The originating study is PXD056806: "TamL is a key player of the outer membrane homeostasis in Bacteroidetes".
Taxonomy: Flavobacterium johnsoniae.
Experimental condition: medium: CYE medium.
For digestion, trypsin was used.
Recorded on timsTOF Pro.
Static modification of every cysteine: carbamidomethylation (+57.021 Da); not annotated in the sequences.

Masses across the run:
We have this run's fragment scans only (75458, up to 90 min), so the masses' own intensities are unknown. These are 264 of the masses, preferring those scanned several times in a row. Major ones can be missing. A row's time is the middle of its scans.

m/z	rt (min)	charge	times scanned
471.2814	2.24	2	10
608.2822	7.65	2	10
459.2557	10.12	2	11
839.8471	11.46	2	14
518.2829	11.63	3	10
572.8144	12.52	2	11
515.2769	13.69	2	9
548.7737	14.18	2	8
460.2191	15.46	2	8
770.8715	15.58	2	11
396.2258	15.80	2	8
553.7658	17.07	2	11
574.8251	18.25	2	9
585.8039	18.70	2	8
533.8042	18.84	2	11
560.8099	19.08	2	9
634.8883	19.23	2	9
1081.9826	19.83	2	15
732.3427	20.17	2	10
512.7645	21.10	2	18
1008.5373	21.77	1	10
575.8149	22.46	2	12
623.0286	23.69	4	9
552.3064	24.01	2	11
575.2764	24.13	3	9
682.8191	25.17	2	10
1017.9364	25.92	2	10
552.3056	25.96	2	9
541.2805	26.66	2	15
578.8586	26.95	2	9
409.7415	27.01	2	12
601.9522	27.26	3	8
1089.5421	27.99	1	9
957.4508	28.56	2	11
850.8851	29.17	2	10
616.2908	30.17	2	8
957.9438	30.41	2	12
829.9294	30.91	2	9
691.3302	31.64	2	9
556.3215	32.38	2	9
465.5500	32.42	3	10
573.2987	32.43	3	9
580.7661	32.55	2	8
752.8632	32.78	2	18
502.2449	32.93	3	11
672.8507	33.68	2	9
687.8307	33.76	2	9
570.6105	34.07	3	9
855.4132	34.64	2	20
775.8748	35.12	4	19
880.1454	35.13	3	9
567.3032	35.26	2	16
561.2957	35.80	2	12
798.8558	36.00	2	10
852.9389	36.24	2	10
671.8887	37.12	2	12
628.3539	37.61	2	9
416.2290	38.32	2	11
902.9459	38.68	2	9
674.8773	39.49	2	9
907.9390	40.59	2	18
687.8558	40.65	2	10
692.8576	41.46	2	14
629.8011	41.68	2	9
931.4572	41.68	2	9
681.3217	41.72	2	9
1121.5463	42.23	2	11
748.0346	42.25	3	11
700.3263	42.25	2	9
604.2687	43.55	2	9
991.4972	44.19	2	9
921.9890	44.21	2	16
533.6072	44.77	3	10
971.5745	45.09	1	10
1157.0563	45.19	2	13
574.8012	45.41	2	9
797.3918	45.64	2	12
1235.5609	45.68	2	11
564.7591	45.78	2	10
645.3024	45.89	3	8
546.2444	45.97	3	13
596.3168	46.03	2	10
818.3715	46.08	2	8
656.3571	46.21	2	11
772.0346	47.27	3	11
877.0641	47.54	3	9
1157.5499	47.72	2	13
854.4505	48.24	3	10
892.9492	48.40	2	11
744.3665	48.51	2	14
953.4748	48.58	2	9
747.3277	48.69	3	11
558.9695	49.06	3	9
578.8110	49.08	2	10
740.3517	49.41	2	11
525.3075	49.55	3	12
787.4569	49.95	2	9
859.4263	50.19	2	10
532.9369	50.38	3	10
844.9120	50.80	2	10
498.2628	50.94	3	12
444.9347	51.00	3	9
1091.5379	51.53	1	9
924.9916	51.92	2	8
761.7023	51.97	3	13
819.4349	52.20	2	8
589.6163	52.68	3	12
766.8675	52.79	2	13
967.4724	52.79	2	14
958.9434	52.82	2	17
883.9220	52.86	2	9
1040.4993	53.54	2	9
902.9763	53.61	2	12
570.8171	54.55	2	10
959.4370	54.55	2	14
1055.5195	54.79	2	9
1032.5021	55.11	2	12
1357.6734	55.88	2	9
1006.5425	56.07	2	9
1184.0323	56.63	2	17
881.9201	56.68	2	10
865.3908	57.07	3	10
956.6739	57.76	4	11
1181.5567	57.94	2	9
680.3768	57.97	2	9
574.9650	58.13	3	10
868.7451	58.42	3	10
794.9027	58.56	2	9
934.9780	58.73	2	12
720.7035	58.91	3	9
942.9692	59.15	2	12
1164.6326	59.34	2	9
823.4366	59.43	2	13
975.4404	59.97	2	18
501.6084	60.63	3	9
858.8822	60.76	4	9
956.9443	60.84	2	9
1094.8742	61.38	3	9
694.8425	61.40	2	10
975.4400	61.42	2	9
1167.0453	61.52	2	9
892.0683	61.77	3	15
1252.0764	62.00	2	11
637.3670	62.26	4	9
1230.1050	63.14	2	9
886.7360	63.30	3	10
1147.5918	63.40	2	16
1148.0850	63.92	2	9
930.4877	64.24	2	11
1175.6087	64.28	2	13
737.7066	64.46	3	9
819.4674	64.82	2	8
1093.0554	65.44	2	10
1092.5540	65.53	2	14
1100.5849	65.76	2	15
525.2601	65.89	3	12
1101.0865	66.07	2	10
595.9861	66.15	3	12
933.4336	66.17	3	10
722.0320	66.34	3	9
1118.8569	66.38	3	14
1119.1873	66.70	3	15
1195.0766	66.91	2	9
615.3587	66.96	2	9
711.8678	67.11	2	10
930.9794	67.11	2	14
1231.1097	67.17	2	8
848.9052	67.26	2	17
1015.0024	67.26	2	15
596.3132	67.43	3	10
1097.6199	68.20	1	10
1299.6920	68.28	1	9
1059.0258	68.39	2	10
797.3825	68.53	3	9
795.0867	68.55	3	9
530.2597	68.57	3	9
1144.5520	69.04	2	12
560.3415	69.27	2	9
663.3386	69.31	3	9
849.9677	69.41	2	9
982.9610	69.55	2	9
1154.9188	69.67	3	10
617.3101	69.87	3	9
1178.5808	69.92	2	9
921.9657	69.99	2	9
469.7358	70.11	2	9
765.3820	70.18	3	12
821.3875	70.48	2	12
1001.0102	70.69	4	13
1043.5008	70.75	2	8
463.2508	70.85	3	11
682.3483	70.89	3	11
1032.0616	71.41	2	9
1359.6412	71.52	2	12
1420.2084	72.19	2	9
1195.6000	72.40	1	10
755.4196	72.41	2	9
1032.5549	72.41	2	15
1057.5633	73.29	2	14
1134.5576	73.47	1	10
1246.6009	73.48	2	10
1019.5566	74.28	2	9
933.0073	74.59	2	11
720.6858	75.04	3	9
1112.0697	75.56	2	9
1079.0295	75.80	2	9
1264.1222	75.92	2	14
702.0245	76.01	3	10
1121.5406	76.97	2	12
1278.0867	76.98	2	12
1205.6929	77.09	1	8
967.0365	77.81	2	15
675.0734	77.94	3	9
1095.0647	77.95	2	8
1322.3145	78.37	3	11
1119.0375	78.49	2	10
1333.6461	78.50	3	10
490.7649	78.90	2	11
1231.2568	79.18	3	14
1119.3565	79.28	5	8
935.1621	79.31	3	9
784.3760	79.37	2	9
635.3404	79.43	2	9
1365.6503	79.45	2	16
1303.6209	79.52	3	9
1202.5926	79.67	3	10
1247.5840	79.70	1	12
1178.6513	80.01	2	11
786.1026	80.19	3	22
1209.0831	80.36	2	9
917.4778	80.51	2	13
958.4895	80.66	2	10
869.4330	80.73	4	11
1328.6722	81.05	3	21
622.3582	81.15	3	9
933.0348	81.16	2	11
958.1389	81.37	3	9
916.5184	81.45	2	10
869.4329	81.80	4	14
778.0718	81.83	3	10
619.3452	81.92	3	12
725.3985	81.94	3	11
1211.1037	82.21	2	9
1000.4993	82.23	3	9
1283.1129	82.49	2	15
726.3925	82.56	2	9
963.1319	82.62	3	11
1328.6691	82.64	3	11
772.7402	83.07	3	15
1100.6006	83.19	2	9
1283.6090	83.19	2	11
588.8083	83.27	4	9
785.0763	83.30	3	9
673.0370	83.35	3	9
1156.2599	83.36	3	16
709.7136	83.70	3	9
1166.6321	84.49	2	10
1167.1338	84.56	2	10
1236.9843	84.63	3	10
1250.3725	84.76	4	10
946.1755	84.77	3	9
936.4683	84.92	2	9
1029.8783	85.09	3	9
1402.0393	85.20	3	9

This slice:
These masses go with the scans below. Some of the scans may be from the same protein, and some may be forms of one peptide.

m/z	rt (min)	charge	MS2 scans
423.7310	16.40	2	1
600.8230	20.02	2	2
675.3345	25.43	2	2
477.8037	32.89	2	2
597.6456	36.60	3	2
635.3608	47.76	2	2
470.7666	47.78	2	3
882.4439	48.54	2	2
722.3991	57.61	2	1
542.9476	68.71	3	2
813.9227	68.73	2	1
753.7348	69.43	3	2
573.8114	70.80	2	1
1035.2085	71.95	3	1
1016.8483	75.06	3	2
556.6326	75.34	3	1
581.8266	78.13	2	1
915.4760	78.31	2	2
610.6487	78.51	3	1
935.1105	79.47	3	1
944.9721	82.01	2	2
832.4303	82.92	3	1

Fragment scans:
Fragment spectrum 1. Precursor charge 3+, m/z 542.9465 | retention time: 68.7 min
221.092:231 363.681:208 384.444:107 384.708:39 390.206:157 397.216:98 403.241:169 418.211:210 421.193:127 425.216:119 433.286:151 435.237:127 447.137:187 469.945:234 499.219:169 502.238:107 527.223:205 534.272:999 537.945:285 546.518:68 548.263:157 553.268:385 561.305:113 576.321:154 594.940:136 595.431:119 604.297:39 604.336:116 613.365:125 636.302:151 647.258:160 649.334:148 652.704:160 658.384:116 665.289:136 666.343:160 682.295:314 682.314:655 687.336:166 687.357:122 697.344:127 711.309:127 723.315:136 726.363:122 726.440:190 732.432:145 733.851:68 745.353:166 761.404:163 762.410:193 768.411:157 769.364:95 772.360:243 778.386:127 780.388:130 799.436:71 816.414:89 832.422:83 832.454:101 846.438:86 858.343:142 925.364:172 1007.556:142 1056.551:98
Fragment matches: y3 +NCK = 421.193, y4 +L = 534.272, y6 +NL = 761.404, y7 +A = 832.422, b4 = 425.216, b5 +Q = 553.268, b6 +E = 682.314, y9-H2O = 1056.551, b6-NH3 = 665.289, b7-NH3 = 778.386
Candidate: SHSLQEIANLLNCK (0.99)
Protein: UDP-3-O-(3-hydroxymyristoyl) glucosamine N-acyltransferase (Fjoh_2900, A5FFV6)

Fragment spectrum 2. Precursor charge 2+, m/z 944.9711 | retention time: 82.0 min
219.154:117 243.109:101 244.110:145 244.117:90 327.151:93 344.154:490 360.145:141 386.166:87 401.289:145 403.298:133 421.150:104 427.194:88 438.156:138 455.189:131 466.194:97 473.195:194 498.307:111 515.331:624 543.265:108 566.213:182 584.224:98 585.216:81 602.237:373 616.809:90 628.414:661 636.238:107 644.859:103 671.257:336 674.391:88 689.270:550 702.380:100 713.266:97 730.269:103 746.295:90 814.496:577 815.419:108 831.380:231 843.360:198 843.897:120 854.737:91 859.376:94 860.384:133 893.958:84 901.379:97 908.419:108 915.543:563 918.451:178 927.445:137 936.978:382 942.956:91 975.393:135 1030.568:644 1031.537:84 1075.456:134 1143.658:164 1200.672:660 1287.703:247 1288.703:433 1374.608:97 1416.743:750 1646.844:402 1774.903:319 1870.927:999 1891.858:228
Fragment matches: y3 +LLR = 401.289, y4 +N = 515.331, y5 +L = 628.414, y6 +W = 814.496, y7 +T = 915.543, y8 +D = 1030.568, y9 +L = 1143.658, y10 +G = 1200.672, y11 +S = 1287.703, y12 +E = 1416.743, y14 +TE = 1646.844, y16 +GA = 1774.903, b3 +NGA = 243.109, b4 +T = 344.154, b5 +E = 473.195, b6 +E = 602.237, b7 +S = 689.270, b8 +G = 746.295, b9 +L = 859.376, b11 +DT = 1075.456, b13 +WL = 1374.608, y4-NH3 = 498.307, y14-NH3^2 = 815.419, b5-H2O = 455.189, b6-H2O = 584.224, b6-NH3 = 585.216, b7-H2O = 671.257, a9 = 831.380
Candidate: NGATEESGLDTWLNLLR (0.99)
Protein: GTP pyrophosphokinase (SAMN05444388_10639, A0A1M5PTW2)

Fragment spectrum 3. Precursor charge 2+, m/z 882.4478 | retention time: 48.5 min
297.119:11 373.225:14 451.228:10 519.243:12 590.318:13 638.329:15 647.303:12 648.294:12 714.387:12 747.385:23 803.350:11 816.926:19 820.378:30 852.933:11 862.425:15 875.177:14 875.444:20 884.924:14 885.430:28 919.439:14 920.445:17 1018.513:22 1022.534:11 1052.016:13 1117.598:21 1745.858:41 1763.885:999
Fragment matches: y5 = 590.318, y7 +DD = 820.378, y8 +V = 919.439, y9 +V = 1018.513, y10 +V = 1117.598, y14^2 = 816.926, b3 +MKL = 373.225, b5 +NC = 647.303, y7-NH3 = 803.350, y8-H2O^2 = 451.228, precursor = 1763.885
Candidate: MKLNCVVVDDSSIQR (0.90)
Protein: Two component transcriptional regulator, LytTR family (Fjoh_3483, A5FE78)

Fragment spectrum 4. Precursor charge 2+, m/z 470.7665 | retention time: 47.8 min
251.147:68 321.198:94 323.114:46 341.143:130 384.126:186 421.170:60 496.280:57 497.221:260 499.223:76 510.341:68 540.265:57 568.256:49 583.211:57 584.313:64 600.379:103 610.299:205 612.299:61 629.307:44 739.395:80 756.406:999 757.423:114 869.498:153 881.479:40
Fragment matches: y4 = 510.341, y5^2 +M = 321.198, y6 +D = 756.406, y7 +I = 869.498, b5 = 568.256, y6-NH3 = 739.395, a5 = 540.265, int IDMH = 497.221
Candidate: AIDMHLLK (0.99)
Protein: Two component transcriptional regulator, LytTR family (Fjoh_3483, A5FE78)

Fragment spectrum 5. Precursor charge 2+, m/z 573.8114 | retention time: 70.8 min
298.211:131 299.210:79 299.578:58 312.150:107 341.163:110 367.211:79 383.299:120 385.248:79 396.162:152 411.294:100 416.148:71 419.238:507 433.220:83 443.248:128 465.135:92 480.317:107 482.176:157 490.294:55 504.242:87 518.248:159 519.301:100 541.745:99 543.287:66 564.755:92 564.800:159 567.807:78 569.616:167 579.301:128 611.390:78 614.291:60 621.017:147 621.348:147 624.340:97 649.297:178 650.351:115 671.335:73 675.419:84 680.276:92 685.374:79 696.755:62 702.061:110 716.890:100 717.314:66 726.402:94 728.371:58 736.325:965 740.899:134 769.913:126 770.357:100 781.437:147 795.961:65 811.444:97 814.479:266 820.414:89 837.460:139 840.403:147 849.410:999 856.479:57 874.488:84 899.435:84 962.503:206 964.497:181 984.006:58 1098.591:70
Fragment matches: y3 +PFR = 419.238, y5 +DD = 649.297, y6 +S = 736.325, y7 +I = 849.410, y8 +L = 962.503, b3 +ALL = 298.211, b4 +I = 411.294, b7 +SDD = 728.371, b5-H2O = 480.317, a4 = 383.299, precursor-H2O^2 = 564.800
Candidate: ALLISDDPFR (0.99)
Protein: UDP-3-O-(3-hydroxymyristoyl) glucosamine N-acyltransferase (Fjoh_2900, A5FFV6)

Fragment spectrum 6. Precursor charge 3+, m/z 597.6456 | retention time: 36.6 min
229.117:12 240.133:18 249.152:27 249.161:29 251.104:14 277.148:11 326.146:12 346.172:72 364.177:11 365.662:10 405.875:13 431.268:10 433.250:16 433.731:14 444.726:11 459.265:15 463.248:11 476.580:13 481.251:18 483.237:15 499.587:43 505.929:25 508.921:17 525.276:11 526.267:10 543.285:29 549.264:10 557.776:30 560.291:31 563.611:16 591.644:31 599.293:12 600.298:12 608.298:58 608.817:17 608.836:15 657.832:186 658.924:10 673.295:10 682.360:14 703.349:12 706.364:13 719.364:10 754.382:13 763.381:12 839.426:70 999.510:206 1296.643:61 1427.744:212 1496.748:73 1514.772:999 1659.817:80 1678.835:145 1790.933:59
Fragment matches: y5 = 543.285, y8 +HYR = 999.510, y9^2 +D = 557.776, y10^2 +T = 608.298, y11^2 +V = 657.832, y12 +I = 1427.744, y13 +S = 1514.772, y14^2 +Y = 839.426, y5-H2O = 525.276, y5-NH3 = 526.267, y6-NH3 = 682.360, y9-NH3^2 = 549.264, y10-H2O^2 = 599.293, y11-H2O = 1296.643, y13-H2O = 1496.748, y14-H2O = 1659.817, b3-H2O = 346.172, b4-H2O = 459.265, a2 = 249.161, precursor-H2O^3 = 591.644, int YS = 251.104
Candidate: IYSIVTDHYRPSPSR (0.99)
Protein: GTP pyrophosphokinase (SAMN05444388_10639, A0A1M5PTW2)

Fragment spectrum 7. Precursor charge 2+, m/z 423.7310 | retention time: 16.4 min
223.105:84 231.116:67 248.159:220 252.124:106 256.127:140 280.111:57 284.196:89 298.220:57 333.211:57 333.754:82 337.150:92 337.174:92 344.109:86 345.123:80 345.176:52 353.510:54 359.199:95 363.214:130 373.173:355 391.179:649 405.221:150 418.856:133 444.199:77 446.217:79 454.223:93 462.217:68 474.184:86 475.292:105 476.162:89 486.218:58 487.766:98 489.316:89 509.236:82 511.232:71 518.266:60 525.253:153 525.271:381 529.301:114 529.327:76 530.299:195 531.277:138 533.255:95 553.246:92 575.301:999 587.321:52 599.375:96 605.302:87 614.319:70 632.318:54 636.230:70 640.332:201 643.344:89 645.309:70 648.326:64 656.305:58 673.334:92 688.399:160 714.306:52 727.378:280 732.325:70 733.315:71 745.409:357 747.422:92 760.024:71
Fragment matches: y3 +EDK = 391.179, y4 +A = 462.217, y5 +I = 575.301, y6 +I = 688.399, y7 +G = 745.409, y3-H2O = 373.173, int GII = 284.196
Candidate: TGIIAEDK (0.99)
Protein: Xaa-Pro aminopeptidase (Fjoh_0276, A5FN99)

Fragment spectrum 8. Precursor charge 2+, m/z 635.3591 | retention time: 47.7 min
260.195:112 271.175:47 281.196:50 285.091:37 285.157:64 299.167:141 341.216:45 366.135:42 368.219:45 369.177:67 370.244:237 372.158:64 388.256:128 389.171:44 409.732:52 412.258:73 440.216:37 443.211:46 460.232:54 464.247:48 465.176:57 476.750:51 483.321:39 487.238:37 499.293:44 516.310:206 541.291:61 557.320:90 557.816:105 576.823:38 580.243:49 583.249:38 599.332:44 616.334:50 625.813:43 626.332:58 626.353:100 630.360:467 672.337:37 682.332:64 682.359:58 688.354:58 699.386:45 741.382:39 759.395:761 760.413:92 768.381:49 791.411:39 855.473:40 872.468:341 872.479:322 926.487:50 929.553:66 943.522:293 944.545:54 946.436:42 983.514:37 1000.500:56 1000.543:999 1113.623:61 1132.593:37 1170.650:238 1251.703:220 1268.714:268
Fragment matches: y2 +LK = 260.195, y3 +Q = 388.256, y4 +Q = 516.310, y5 +N = 630.360, y6 +E = 759.395, y7 +I = 872.479, y8 +A = 943.522, y9 +G = 1000.543, y10 +I = 1113.623, y10^2 = 557.320, y11 +G = 1170.650, y3-H2O = 370.244, y4-NH3 = 499.293, y6-H2O = 741.382, y7-NH3 = 855.473, y8-NH3 = 926.487, y9-NH3 = 983.514, y11-H2O^2 = 576.823, precursor-H2O^2 = 626.353, y10^2+i = 557.816
Candidate: VGIGAIENQQLK (0.99)
Protein: GTP pyrophosphokinase (SAMN05444388_10639, A0A1M5PTW2)

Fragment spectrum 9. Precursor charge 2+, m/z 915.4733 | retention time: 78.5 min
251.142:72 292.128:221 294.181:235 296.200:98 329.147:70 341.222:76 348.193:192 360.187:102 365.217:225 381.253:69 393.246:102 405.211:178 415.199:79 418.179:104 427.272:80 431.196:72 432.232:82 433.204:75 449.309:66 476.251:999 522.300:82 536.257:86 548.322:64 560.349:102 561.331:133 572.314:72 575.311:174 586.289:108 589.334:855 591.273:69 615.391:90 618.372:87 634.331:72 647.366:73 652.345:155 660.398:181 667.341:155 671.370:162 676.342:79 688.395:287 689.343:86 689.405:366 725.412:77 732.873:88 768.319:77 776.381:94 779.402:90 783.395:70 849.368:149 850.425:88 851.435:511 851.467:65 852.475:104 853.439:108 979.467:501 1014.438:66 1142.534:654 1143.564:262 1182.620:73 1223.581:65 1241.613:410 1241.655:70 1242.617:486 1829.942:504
Fragment matches: y2 +FK = 294.181, y3 +V = 393.246, y4 +E = 522.300, y6 +QE = 779.402, y7 +A = 850.425, y8 +E = 979.467, y9 +Y = 1142.534, y10 +V = 1241.613, b3 +AIY = 348.193, b4 +Q = 476.251, b5 +I = 589.334, b6 +V = 688.395, b7 +Y = 851.467, y10-H2O = 1223.581, y12-H2O^2 = 732.873, b5-NH3 = 572.314, b6-NH3 = 671.370, precursor = 1829.942, int YQ = 292.128, int EAQ = 329.147, int IYQ = 405.211, y10+i = 1242.617
Candidate: AIYQIVYEAQEEVFK (0.70); else AIYQLVYEAQEEVFK (0.25)
These differ only by I and L, which have the same mass.
Protein: Xaa-Pro aminopeptidase (Fjoh_0276, A5FN99)

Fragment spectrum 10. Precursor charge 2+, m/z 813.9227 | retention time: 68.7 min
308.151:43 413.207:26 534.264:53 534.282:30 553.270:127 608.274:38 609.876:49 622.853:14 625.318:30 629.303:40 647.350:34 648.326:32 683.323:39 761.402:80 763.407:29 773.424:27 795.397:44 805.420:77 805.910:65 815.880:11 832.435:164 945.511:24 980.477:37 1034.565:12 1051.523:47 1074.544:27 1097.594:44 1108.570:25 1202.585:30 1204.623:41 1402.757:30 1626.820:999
Same neutral mass as scan 1, in a different charge state and at about the same time. Recurring here: that scan's b5, y4, y6 and y7.
Fragment matches: y4 = 534.264, y5 +L = 647.350, y6 +N = 761.402, y7 +A = 832.435, y8 +I = 945.511, y9 +E = 1074.544, y12 +SLQ = 1402.757, b5 = 553.270, b7 +EI = 795.397, b9 +AN = 980.477, precursor = 1626.820
Candidate: SHSLQEIANLLNCK (0.99)
Protein: UDP-3-O-(3-hydroxymyristoyl) glucosamine N-acyltransferase (Fjoh_2900, A5FFV6)

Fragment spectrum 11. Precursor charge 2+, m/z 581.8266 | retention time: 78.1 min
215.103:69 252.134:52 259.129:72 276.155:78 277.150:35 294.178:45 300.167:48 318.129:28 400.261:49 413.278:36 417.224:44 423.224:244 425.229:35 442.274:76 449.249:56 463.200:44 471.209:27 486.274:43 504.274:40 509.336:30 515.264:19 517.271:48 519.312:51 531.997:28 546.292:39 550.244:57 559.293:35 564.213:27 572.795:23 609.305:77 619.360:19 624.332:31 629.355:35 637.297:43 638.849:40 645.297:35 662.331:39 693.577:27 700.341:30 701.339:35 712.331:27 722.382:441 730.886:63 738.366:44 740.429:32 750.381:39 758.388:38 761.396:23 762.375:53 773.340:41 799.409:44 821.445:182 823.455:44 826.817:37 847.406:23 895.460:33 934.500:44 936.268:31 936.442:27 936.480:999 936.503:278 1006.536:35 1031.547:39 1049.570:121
Fragment matches: y2 +EK = 276.155, y3 +F = 423.224, y4 +W = 609.305, y5 +L = 722.382, y6 +V = 821.445, y7 +D = 936.480, y8 +I = 1049.570, b6 = 740.429, y2-NH3 = 259.129, y8-H2O = 1031.547, int DV = 215.103, int WFE = 463.200
Candidate: LIDVLWFEK (0.99)
Protein: Type II restriction enzyme (Fjoh_3075, A5FFC1)

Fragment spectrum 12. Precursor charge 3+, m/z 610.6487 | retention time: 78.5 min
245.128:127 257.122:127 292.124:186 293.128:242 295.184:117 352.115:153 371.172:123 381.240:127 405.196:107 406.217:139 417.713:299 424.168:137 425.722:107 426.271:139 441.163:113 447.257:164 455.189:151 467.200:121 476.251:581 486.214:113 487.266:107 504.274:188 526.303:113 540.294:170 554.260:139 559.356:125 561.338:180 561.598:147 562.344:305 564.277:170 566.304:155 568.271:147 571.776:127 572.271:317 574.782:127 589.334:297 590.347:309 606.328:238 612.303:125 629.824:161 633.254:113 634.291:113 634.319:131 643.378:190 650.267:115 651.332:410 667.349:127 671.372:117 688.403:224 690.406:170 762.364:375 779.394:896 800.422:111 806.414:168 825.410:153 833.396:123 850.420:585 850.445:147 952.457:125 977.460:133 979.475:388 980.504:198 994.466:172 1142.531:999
Fragment matches: y5 = 651.332, y6 +Q = 779.394, y7 +A = 850.420, y7^2 = 425.722, y8 +E = 979.475, y9 +Y = 1142.531, y9^2 = 571.776, b4 = 476.251, b5 +I = 589.334, b6 +V = 688.403, b8 +YE = 980.504, y4-H2O = 504.274, y5-NH3 = 634.319, y6-NH3 = 762.364, y7-NH3 = 833.396, y10-H2O^2 = 612.303, b6-NH3 = 671.372, a5 = 561.338
Candidate: AIYQIVYEAQEEVFK (0.70); else AIYQLVYEAQEEVFK (0.25)
These differ only by I and L, which have the same mass.
Protein: Xaa-Pro aminopeptidase (Fjoh_0276, A5FN99)

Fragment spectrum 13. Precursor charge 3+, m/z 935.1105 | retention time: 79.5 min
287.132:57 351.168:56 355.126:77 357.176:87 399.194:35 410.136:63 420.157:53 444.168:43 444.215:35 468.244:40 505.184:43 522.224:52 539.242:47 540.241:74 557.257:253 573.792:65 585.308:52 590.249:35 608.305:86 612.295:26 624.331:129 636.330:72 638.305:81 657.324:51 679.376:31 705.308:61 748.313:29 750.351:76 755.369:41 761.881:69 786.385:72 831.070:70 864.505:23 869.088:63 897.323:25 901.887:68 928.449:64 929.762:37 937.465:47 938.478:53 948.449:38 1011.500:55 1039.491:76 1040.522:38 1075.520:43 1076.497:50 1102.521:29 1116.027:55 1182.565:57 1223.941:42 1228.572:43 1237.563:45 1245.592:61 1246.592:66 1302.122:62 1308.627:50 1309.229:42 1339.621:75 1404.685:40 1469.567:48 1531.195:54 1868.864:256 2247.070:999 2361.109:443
Fragment matches: y5 = 624.331, y6 +M = 755.369, y18^2 = 1075.520, y19 +P = 2247.070, y20 +N = 2361.109, y21^2 +E = 1245.592, y22^2 +L = 1302.122, b5 = 557.257, b5-H2O = 539.242, int LEN = 357.176, int PETNAV = 612.295
Candidate: EALENPETNAVDFVEDFKMNLYSK (0.90)
Protein: GTP pyrophosphokinase (SAMN05444388_10639, A0A1M5PTW2)

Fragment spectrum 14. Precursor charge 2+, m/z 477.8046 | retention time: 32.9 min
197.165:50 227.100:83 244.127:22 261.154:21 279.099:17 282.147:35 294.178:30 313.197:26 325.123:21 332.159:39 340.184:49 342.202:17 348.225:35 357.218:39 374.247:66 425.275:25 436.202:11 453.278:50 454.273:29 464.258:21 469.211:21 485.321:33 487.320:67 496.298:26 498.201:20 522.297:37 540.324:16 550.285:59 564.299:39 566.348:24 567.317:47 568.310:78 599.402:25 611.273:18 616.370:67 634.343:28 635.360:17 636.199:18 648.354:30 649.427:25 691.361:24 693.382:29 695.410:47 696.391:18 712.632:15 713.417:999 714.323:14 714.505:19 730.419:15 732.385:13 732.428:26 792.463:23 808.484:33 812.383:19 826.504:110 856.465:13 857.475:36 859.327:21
Fragment matches: y2 +NK = 261.154, y3 +L = 374.247, y4 +I = 487.320, y5 +E = 616.370, y6 +P = 713.417, y6^2 = 357.218, y7 +I = 826.504, b7 = 808.484, y2-NH3 = 244.127, y6-H2O = 695.410, y6-NH3 = 696.391, int IPE = 340.184, int PEILN = 567.317
Candidate: KIPEILNK (0.99)
Protein: UDP-3-O-(3-hydroxymyristoyl) glucosamine N-acyltransferase (Fjoh_2900, A5FFV6)

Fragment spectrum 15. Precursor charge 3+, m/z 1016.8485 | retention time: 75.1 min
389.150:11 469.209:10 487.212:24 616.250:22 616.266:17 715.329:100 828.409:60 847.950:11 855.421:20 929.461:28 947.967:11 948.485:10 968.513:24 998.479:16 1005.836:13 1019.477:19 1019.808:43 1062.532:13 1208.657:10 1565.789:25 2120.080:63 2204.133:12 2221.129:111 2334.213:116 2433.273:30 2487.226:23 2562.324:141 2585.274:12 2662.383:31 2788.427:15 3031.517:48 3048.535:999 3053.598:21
Fragment matches: y7 = 855.421, y8 +L = 968.513, y13 = 1565.789, y18 = 2120.080, y19 +T = 2221.129, y20 +I = 2334.213, y21 +V = 2433.273, y22 +E = 2562.324, b5 = 487.212, b6 +E = 616.250, b7 +V = 715.329, b8 +I = 828.409, b9 +T = 929.461, b18^2 = 947.967, b23 = 2585.274, y19-NH3 = 2204.133, b5-H2O = 469.209, b10-H2O = 998.479, precursor = 3048.535
Candidate: SGDQVEVITSPNQKPTVNWLEYVTTSR (0.90)
Protein: GTP pyrophosphokinase (SAMN05444388_10639, A0A1M5PTW2)

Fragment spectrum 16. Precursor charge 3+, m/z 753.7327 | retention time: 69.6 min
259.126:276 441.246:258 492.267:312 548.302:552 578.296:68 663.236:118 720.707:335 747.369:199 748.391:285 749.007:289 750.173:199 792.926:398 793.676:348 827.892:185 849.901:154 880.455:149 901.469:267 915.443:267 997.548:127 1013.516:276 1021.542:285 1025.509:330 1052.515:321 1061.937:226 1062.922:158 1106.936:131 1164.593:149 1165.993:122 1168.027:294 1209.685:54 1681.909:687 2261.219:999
Fragment matches: y11 = 1164.593, y15^2 = 792.926, y16 +P = 1681.909, b4 = 441.246, b5 +H = 578.296, b10^2 = 548.302, b19^2 = 1021.542, y17-NH3^2 = 901.469
Candidate: LVNNHPGLHLIGDFSNAIEAK (0.90)
Protein: Two component transcriptional regulator, LytTR family (Fjoh_3483, A5FE78)

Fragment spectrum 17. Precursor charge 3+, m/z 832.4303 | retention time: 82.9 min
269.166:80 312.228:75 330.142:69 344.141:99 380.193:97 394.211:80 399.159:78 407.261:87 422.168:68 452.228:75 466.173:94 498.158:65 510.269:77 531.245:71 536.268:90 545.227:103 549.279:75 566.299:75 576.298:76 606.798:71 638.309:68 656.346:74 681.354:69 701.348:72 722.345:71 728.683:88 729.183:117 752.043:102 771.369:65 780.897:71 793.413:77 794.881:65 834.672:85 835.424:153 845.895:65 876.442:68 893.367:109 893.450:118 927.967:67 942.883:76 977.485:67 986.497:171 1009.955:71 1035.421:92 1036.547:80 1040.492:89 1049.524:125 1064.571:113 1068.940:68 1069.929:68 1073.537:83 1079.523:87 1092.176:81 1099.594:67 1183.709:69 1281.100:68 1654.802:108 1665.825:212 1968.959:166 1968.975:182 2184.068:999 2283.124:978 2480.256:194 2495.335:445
Fragment matches: y3 +LFK = 407.261, y7 = 893.450, y10^2 +GYV = 606.798, y11^2 +V = 656.346, y14 +DDI = 1654.802, y16^2 +SL = 927.967, y17 +N = 1968.975, y19 +SQ = 2184.068, y20 +V = 2283.124, b3 +IVV = 312.228, y7-NH3 = 876.442, y18-NH3^2 = 1040.492, int SQN = 330.142
Candidate: IVVSQNSLDDIVGYVHSFDLFK (0.90)
Protein: Hemolysin, contains CBS domains (SAMN05444388_101528, A0A1M5GR11)

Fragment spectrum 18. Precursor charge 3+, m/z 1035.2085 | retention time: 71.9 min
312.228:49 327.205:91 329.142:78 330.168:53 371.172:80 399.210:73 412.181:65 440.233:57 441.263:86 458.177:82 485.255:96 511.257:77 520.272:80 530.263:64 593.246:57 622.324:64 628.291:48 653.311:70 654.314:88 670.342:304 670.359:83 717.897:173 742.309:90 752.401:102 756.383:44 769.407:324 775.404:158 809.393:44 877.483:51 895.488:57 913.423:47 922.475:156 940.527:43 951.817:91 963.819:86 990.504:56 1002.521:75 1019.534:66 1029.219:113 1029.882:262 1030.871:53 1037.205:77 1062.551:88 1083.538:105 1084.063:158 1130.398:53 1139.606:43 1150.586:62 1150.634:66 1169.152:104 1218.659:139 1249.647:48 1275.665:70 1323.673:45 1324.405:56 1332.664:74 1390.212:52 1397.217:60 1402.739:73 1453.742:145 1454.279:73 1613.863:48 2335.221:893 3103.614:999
Fragment matches: y8 = 877.483, y11 +TGD = 1150.586, y12 +V = 1249.647, y14^2 +KG = 717.897, y15^2 +D = 775.404, y22^2 = 1139.606, y23 +G = 2335.221, b3 +VVI = 312.228, b4 +E = 441.263, b6 +DN = 670.342, b7 +V = 769.407, b6-NH3 = 653.311, b8-NH3 = 809.393, b9-NH3 = 922.475, b13-NH3 = 1323.673, b20-NH3^2 = 1019.534, precursor-H2O^3 = 1029.219, precursor = 3103.614, int TID = 330.168
Candidate: VVIEDNVGIGALCTIDKGVTGDTTIKEGTK (0.90)
Protein: UDP-3-O-(3-hydroxymyristoyl) glucosamine N-acyltransferase (Fjoh_2900, A5FFV6)

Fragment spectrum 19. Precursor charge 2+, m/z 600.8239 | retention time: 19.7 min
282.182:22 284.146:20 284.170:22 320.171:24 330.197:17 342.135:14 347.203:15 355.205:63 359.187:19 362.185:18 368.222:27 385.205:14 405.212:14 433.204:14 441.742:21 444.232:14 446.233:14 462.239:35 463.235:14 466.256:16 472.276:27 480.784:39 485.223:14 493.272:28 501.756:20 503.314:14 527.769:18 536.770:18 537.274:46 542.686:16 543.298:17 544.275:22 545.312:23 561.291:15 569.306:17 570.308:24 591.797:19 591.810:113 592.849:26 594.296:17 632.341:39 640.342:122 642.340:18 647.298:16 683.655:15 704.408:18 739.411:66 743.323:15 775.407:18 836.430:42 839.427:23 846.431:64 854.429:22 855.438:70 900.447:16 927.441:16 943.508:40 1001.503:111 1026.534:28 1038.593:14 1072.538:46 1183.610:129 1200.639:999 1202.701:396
Fragment matches: y2 +HK = 284.170, y3 +A = 355.205, y5 +VD = 569.306, y6 +A = 640.342, y7 +V = 739.411, y8 +D = 854.429, y9 +F = 1001.503, y10 +A = 1072.538, y10^2 = 536.770, b3 +KAF = 347.203, b4 +D = 462.239, b6 +VA = 632.341, b8 +VD = 846.431, b10^2 +AH = 527.769, y8-H2O = 836.430, b4-H2O = 444.232, b5-H2O = 543.298, b5-NH3 = 544.275, b9-NH3 = 900.447, precursor-H2O^2 = 591.810, precursor = 1200.639, int DVAV = 385.205, int AFDV = 433.204
Candidate: KAFDVAVDAHK (0.99)
Protein: GTP pyrophosphokinase (SAMN05444388_10639, A0A1M5PTW2)

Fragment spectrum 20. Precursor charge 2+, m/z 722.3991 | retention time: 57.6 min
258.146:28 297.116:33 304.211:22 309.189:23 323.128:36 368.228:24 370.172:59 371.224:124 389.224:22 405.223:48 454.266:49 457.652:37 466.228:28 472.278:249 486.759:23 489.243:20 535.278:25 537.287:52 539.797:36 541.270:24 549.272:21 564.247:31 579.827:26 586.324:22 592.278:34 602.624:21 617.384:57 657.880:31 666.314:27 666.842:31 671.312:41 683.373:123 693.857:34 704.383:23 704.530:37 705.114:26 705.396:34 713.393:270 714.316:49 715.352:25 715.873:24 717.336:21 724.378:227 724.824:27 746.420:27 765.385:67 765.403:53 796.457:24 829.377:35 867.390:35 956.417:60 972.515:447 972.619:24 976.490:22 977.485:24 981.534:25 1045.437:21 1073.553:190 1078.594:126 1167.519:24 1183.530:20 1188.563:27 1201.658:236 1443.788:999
Fragment matches: y3 +VMR = 405.223, y5 +LV = 617.384, y6 +E = 746.420, y8 +PE = 972.515, y8^2 = 486.759, y9 +T = 1073.553, y9^2 = 537.287, y10 +K = 1201.658, y11^2 +I = 657.880, b3 +EIK = 371.224, b4 +T = 472.278, b4-H2O = 454.266, precursor-H2O^2 = 713.393, precursor = 1443.788
Candidate: EIKTPEELVVMR (0.99)
Protein: Xaa-Pro aminopeptidase (Fjoh_0276, A5FN99)

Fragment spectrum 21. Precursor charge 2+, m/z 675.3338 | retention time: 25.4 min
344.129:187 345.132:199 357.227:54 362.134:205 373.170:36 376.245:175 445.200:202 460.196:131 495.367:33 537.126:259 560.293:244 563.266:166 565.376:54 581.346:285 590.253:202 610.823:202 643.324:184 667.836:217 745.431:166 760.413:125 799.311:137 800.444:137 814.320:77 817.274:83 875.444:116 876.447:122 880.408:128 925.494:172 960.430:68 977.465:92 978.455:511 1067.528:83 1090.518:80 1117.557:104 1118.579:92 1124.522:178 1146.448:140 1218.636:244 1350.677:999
Fragment matches: y6 = 760.413, y7 +D = 875.444, y9 +EI = 1117.557, y10 +T = 1218.636, b3 +MTE = 362.134, b5 +ID = 590.253, y3-NH3 = 373.170, b3-H2O = 344.129, y7+i = 876.447
Candidate: MTEIDIEKENK (0.99)
Protein: GTP pyrophosphokinase (SAMN05444388_10639, A0A1M5PTW2)

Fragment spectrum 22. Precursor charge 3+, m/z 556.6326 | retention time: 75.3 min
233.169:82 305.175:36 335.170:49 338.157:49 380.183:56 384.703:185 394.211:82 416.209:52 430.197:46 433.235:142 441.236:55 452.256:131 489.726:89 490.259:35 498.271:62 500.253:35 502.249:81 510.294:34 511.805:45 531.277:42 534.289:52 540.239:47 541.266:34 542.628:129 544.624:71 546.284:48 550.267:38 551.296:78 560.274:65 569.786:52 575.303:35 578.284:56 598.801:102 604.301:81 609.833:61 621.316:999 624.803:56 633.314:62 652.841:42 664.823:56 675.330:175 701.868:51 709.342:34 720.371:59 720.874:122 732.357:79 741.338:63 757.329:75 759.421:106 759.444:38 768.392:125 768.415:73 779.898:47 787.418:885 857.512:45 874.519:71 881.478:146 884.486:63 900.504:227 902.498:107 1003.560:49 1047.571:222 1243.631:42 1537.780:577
Fragment matches: no ion series assigned
Candidate: unassigned

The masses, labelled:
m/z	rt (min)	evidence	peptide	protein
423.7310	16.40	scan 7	TGIIAEDK	Xaa-Pro aminopeptidase (A5FN99)
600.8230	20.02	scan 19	KAFDVAVDAHK	GTP pyrophosphokinase (A0A1M5PTW2)
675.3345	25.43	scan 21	MTEIDIEKENK	GTP pyrophosphokinase (A0A1M5PTW2)
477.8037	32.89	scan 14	KIPEILNK	UDP-3-O-(3-hydroxymyristoyl) glucosamine N-acyltransferase (A5FFV6)
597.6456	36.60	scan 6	IYSIVTDHYRPSPSR	GTP pyrophosphokinase (A0A1M5PTW2)
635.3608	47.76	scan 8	VGIGAIENQQLK	GTP pyrophosphokinase (A0A1M5PTW2)
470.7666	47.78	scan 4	AIDMHLLK	Two component transcriptional regulator, LytTR family (A5FE78)
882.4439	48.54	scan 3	MKLNCVVVDDSSIQR	Two component transcriptional regulator, LytTR family (A5FE78)
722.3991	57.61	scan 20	EIKTPEELVVMR	Xaa-Pro aminopeptidase (A5FN99)
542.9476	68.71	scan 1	SHSLQEIANLLNCK	UDP-3-O-(3-hydroxymyristoyl) glucosamine N-acyltransferase (A5FFV6)
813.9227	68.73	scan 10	SHSLQEIANLLNCK	UDP-3-O-(3-hydroxymyristoyl) glucosamine N-acyltransferase (A5FFV6)
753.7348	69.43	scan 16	LVNNHPGLHLIGDFSNAIEAK	Two component transcriptional regulator, LytTR family (A5FE78)
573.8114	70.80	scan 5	ALLISDDPFR	UDP-3-O-(3-hydroxymyristoyl) glucosamine N-acyltransferase (A5FFV6)
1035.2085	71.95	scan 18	VVIEDNVGIGALCTIDKGVTGDTTIKEGTK	UDP-3-O-(3-hydroxymyristoyl) glucosamine N-acyltransferase (A5FFV6)
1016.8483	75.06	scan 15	SGDQVEVITSPNQKPTVNWLEYVTTSR	GTP pyrophosphokinase (A0A1M5PTW2)
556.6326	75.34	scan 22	no label	-
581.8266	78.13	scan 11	LIDVLWFEK	Type II restriction enzyme (A5FFC1)
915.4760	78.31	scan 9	AIYQIVYEAQEEVFK (I or L uncertain)	Xaa-Pro aminopeptidase (A5FN99)
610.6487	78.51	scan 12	AIYQIVYEAQEEVFK (I or L uncertain)	Xaa-Pro aminopeptidase (A5FN99)
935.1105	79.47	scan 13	EALENPETNAVDFVEDFKMNLYSK	GTP pyrophosphokinase (A0A1M5PTW2)
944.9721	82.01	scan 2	NGATEESGLDTWLNLLR	GTP pyrophosphokinase (A0A1M5PTW2)
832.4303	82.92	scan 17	IVVSQNSLDDIVGYVHSFDLFK	Hemolysin, contains CBS domains (A0A1M5GR11)

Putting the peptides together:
- Scans 1, 5, 10, 14 and 18: 4 peptides of UDP-3-O-(3-hydroxymyristoyl) glucosamine N-acyltransferase (Fjoh_2900, A5FFV6). These scans cover residues 6-19, 75-84, 180-209 and 300-307 of its 309 residues.
- Scans 2, 6, 8, 13, 15, 19 and 21: 7 peptides of GTP pyrophosphokinase (SAMN05444388_10639, A0A1M5PTW2). These scans cover residues 1-11, 38-48, 295-309, 362-402, 455-481 and 540-551 of its 740 residues.
- Scans 3, 4 and 16: 3 peptides of Two component transcriptional regulator, LytTR family (Fjoh_3483, A5FE78). These scans cover residues 1-15, 21-41 and 114-121 of its 231 residues.
- Scans 7, 9, 12 and 20: 3 peptides of Xaa-Pro aminopeptidase (Fjoh_0276, A5FN99). These scans cover residues 182-189, 204-215 and 318-332 of its 467 residues.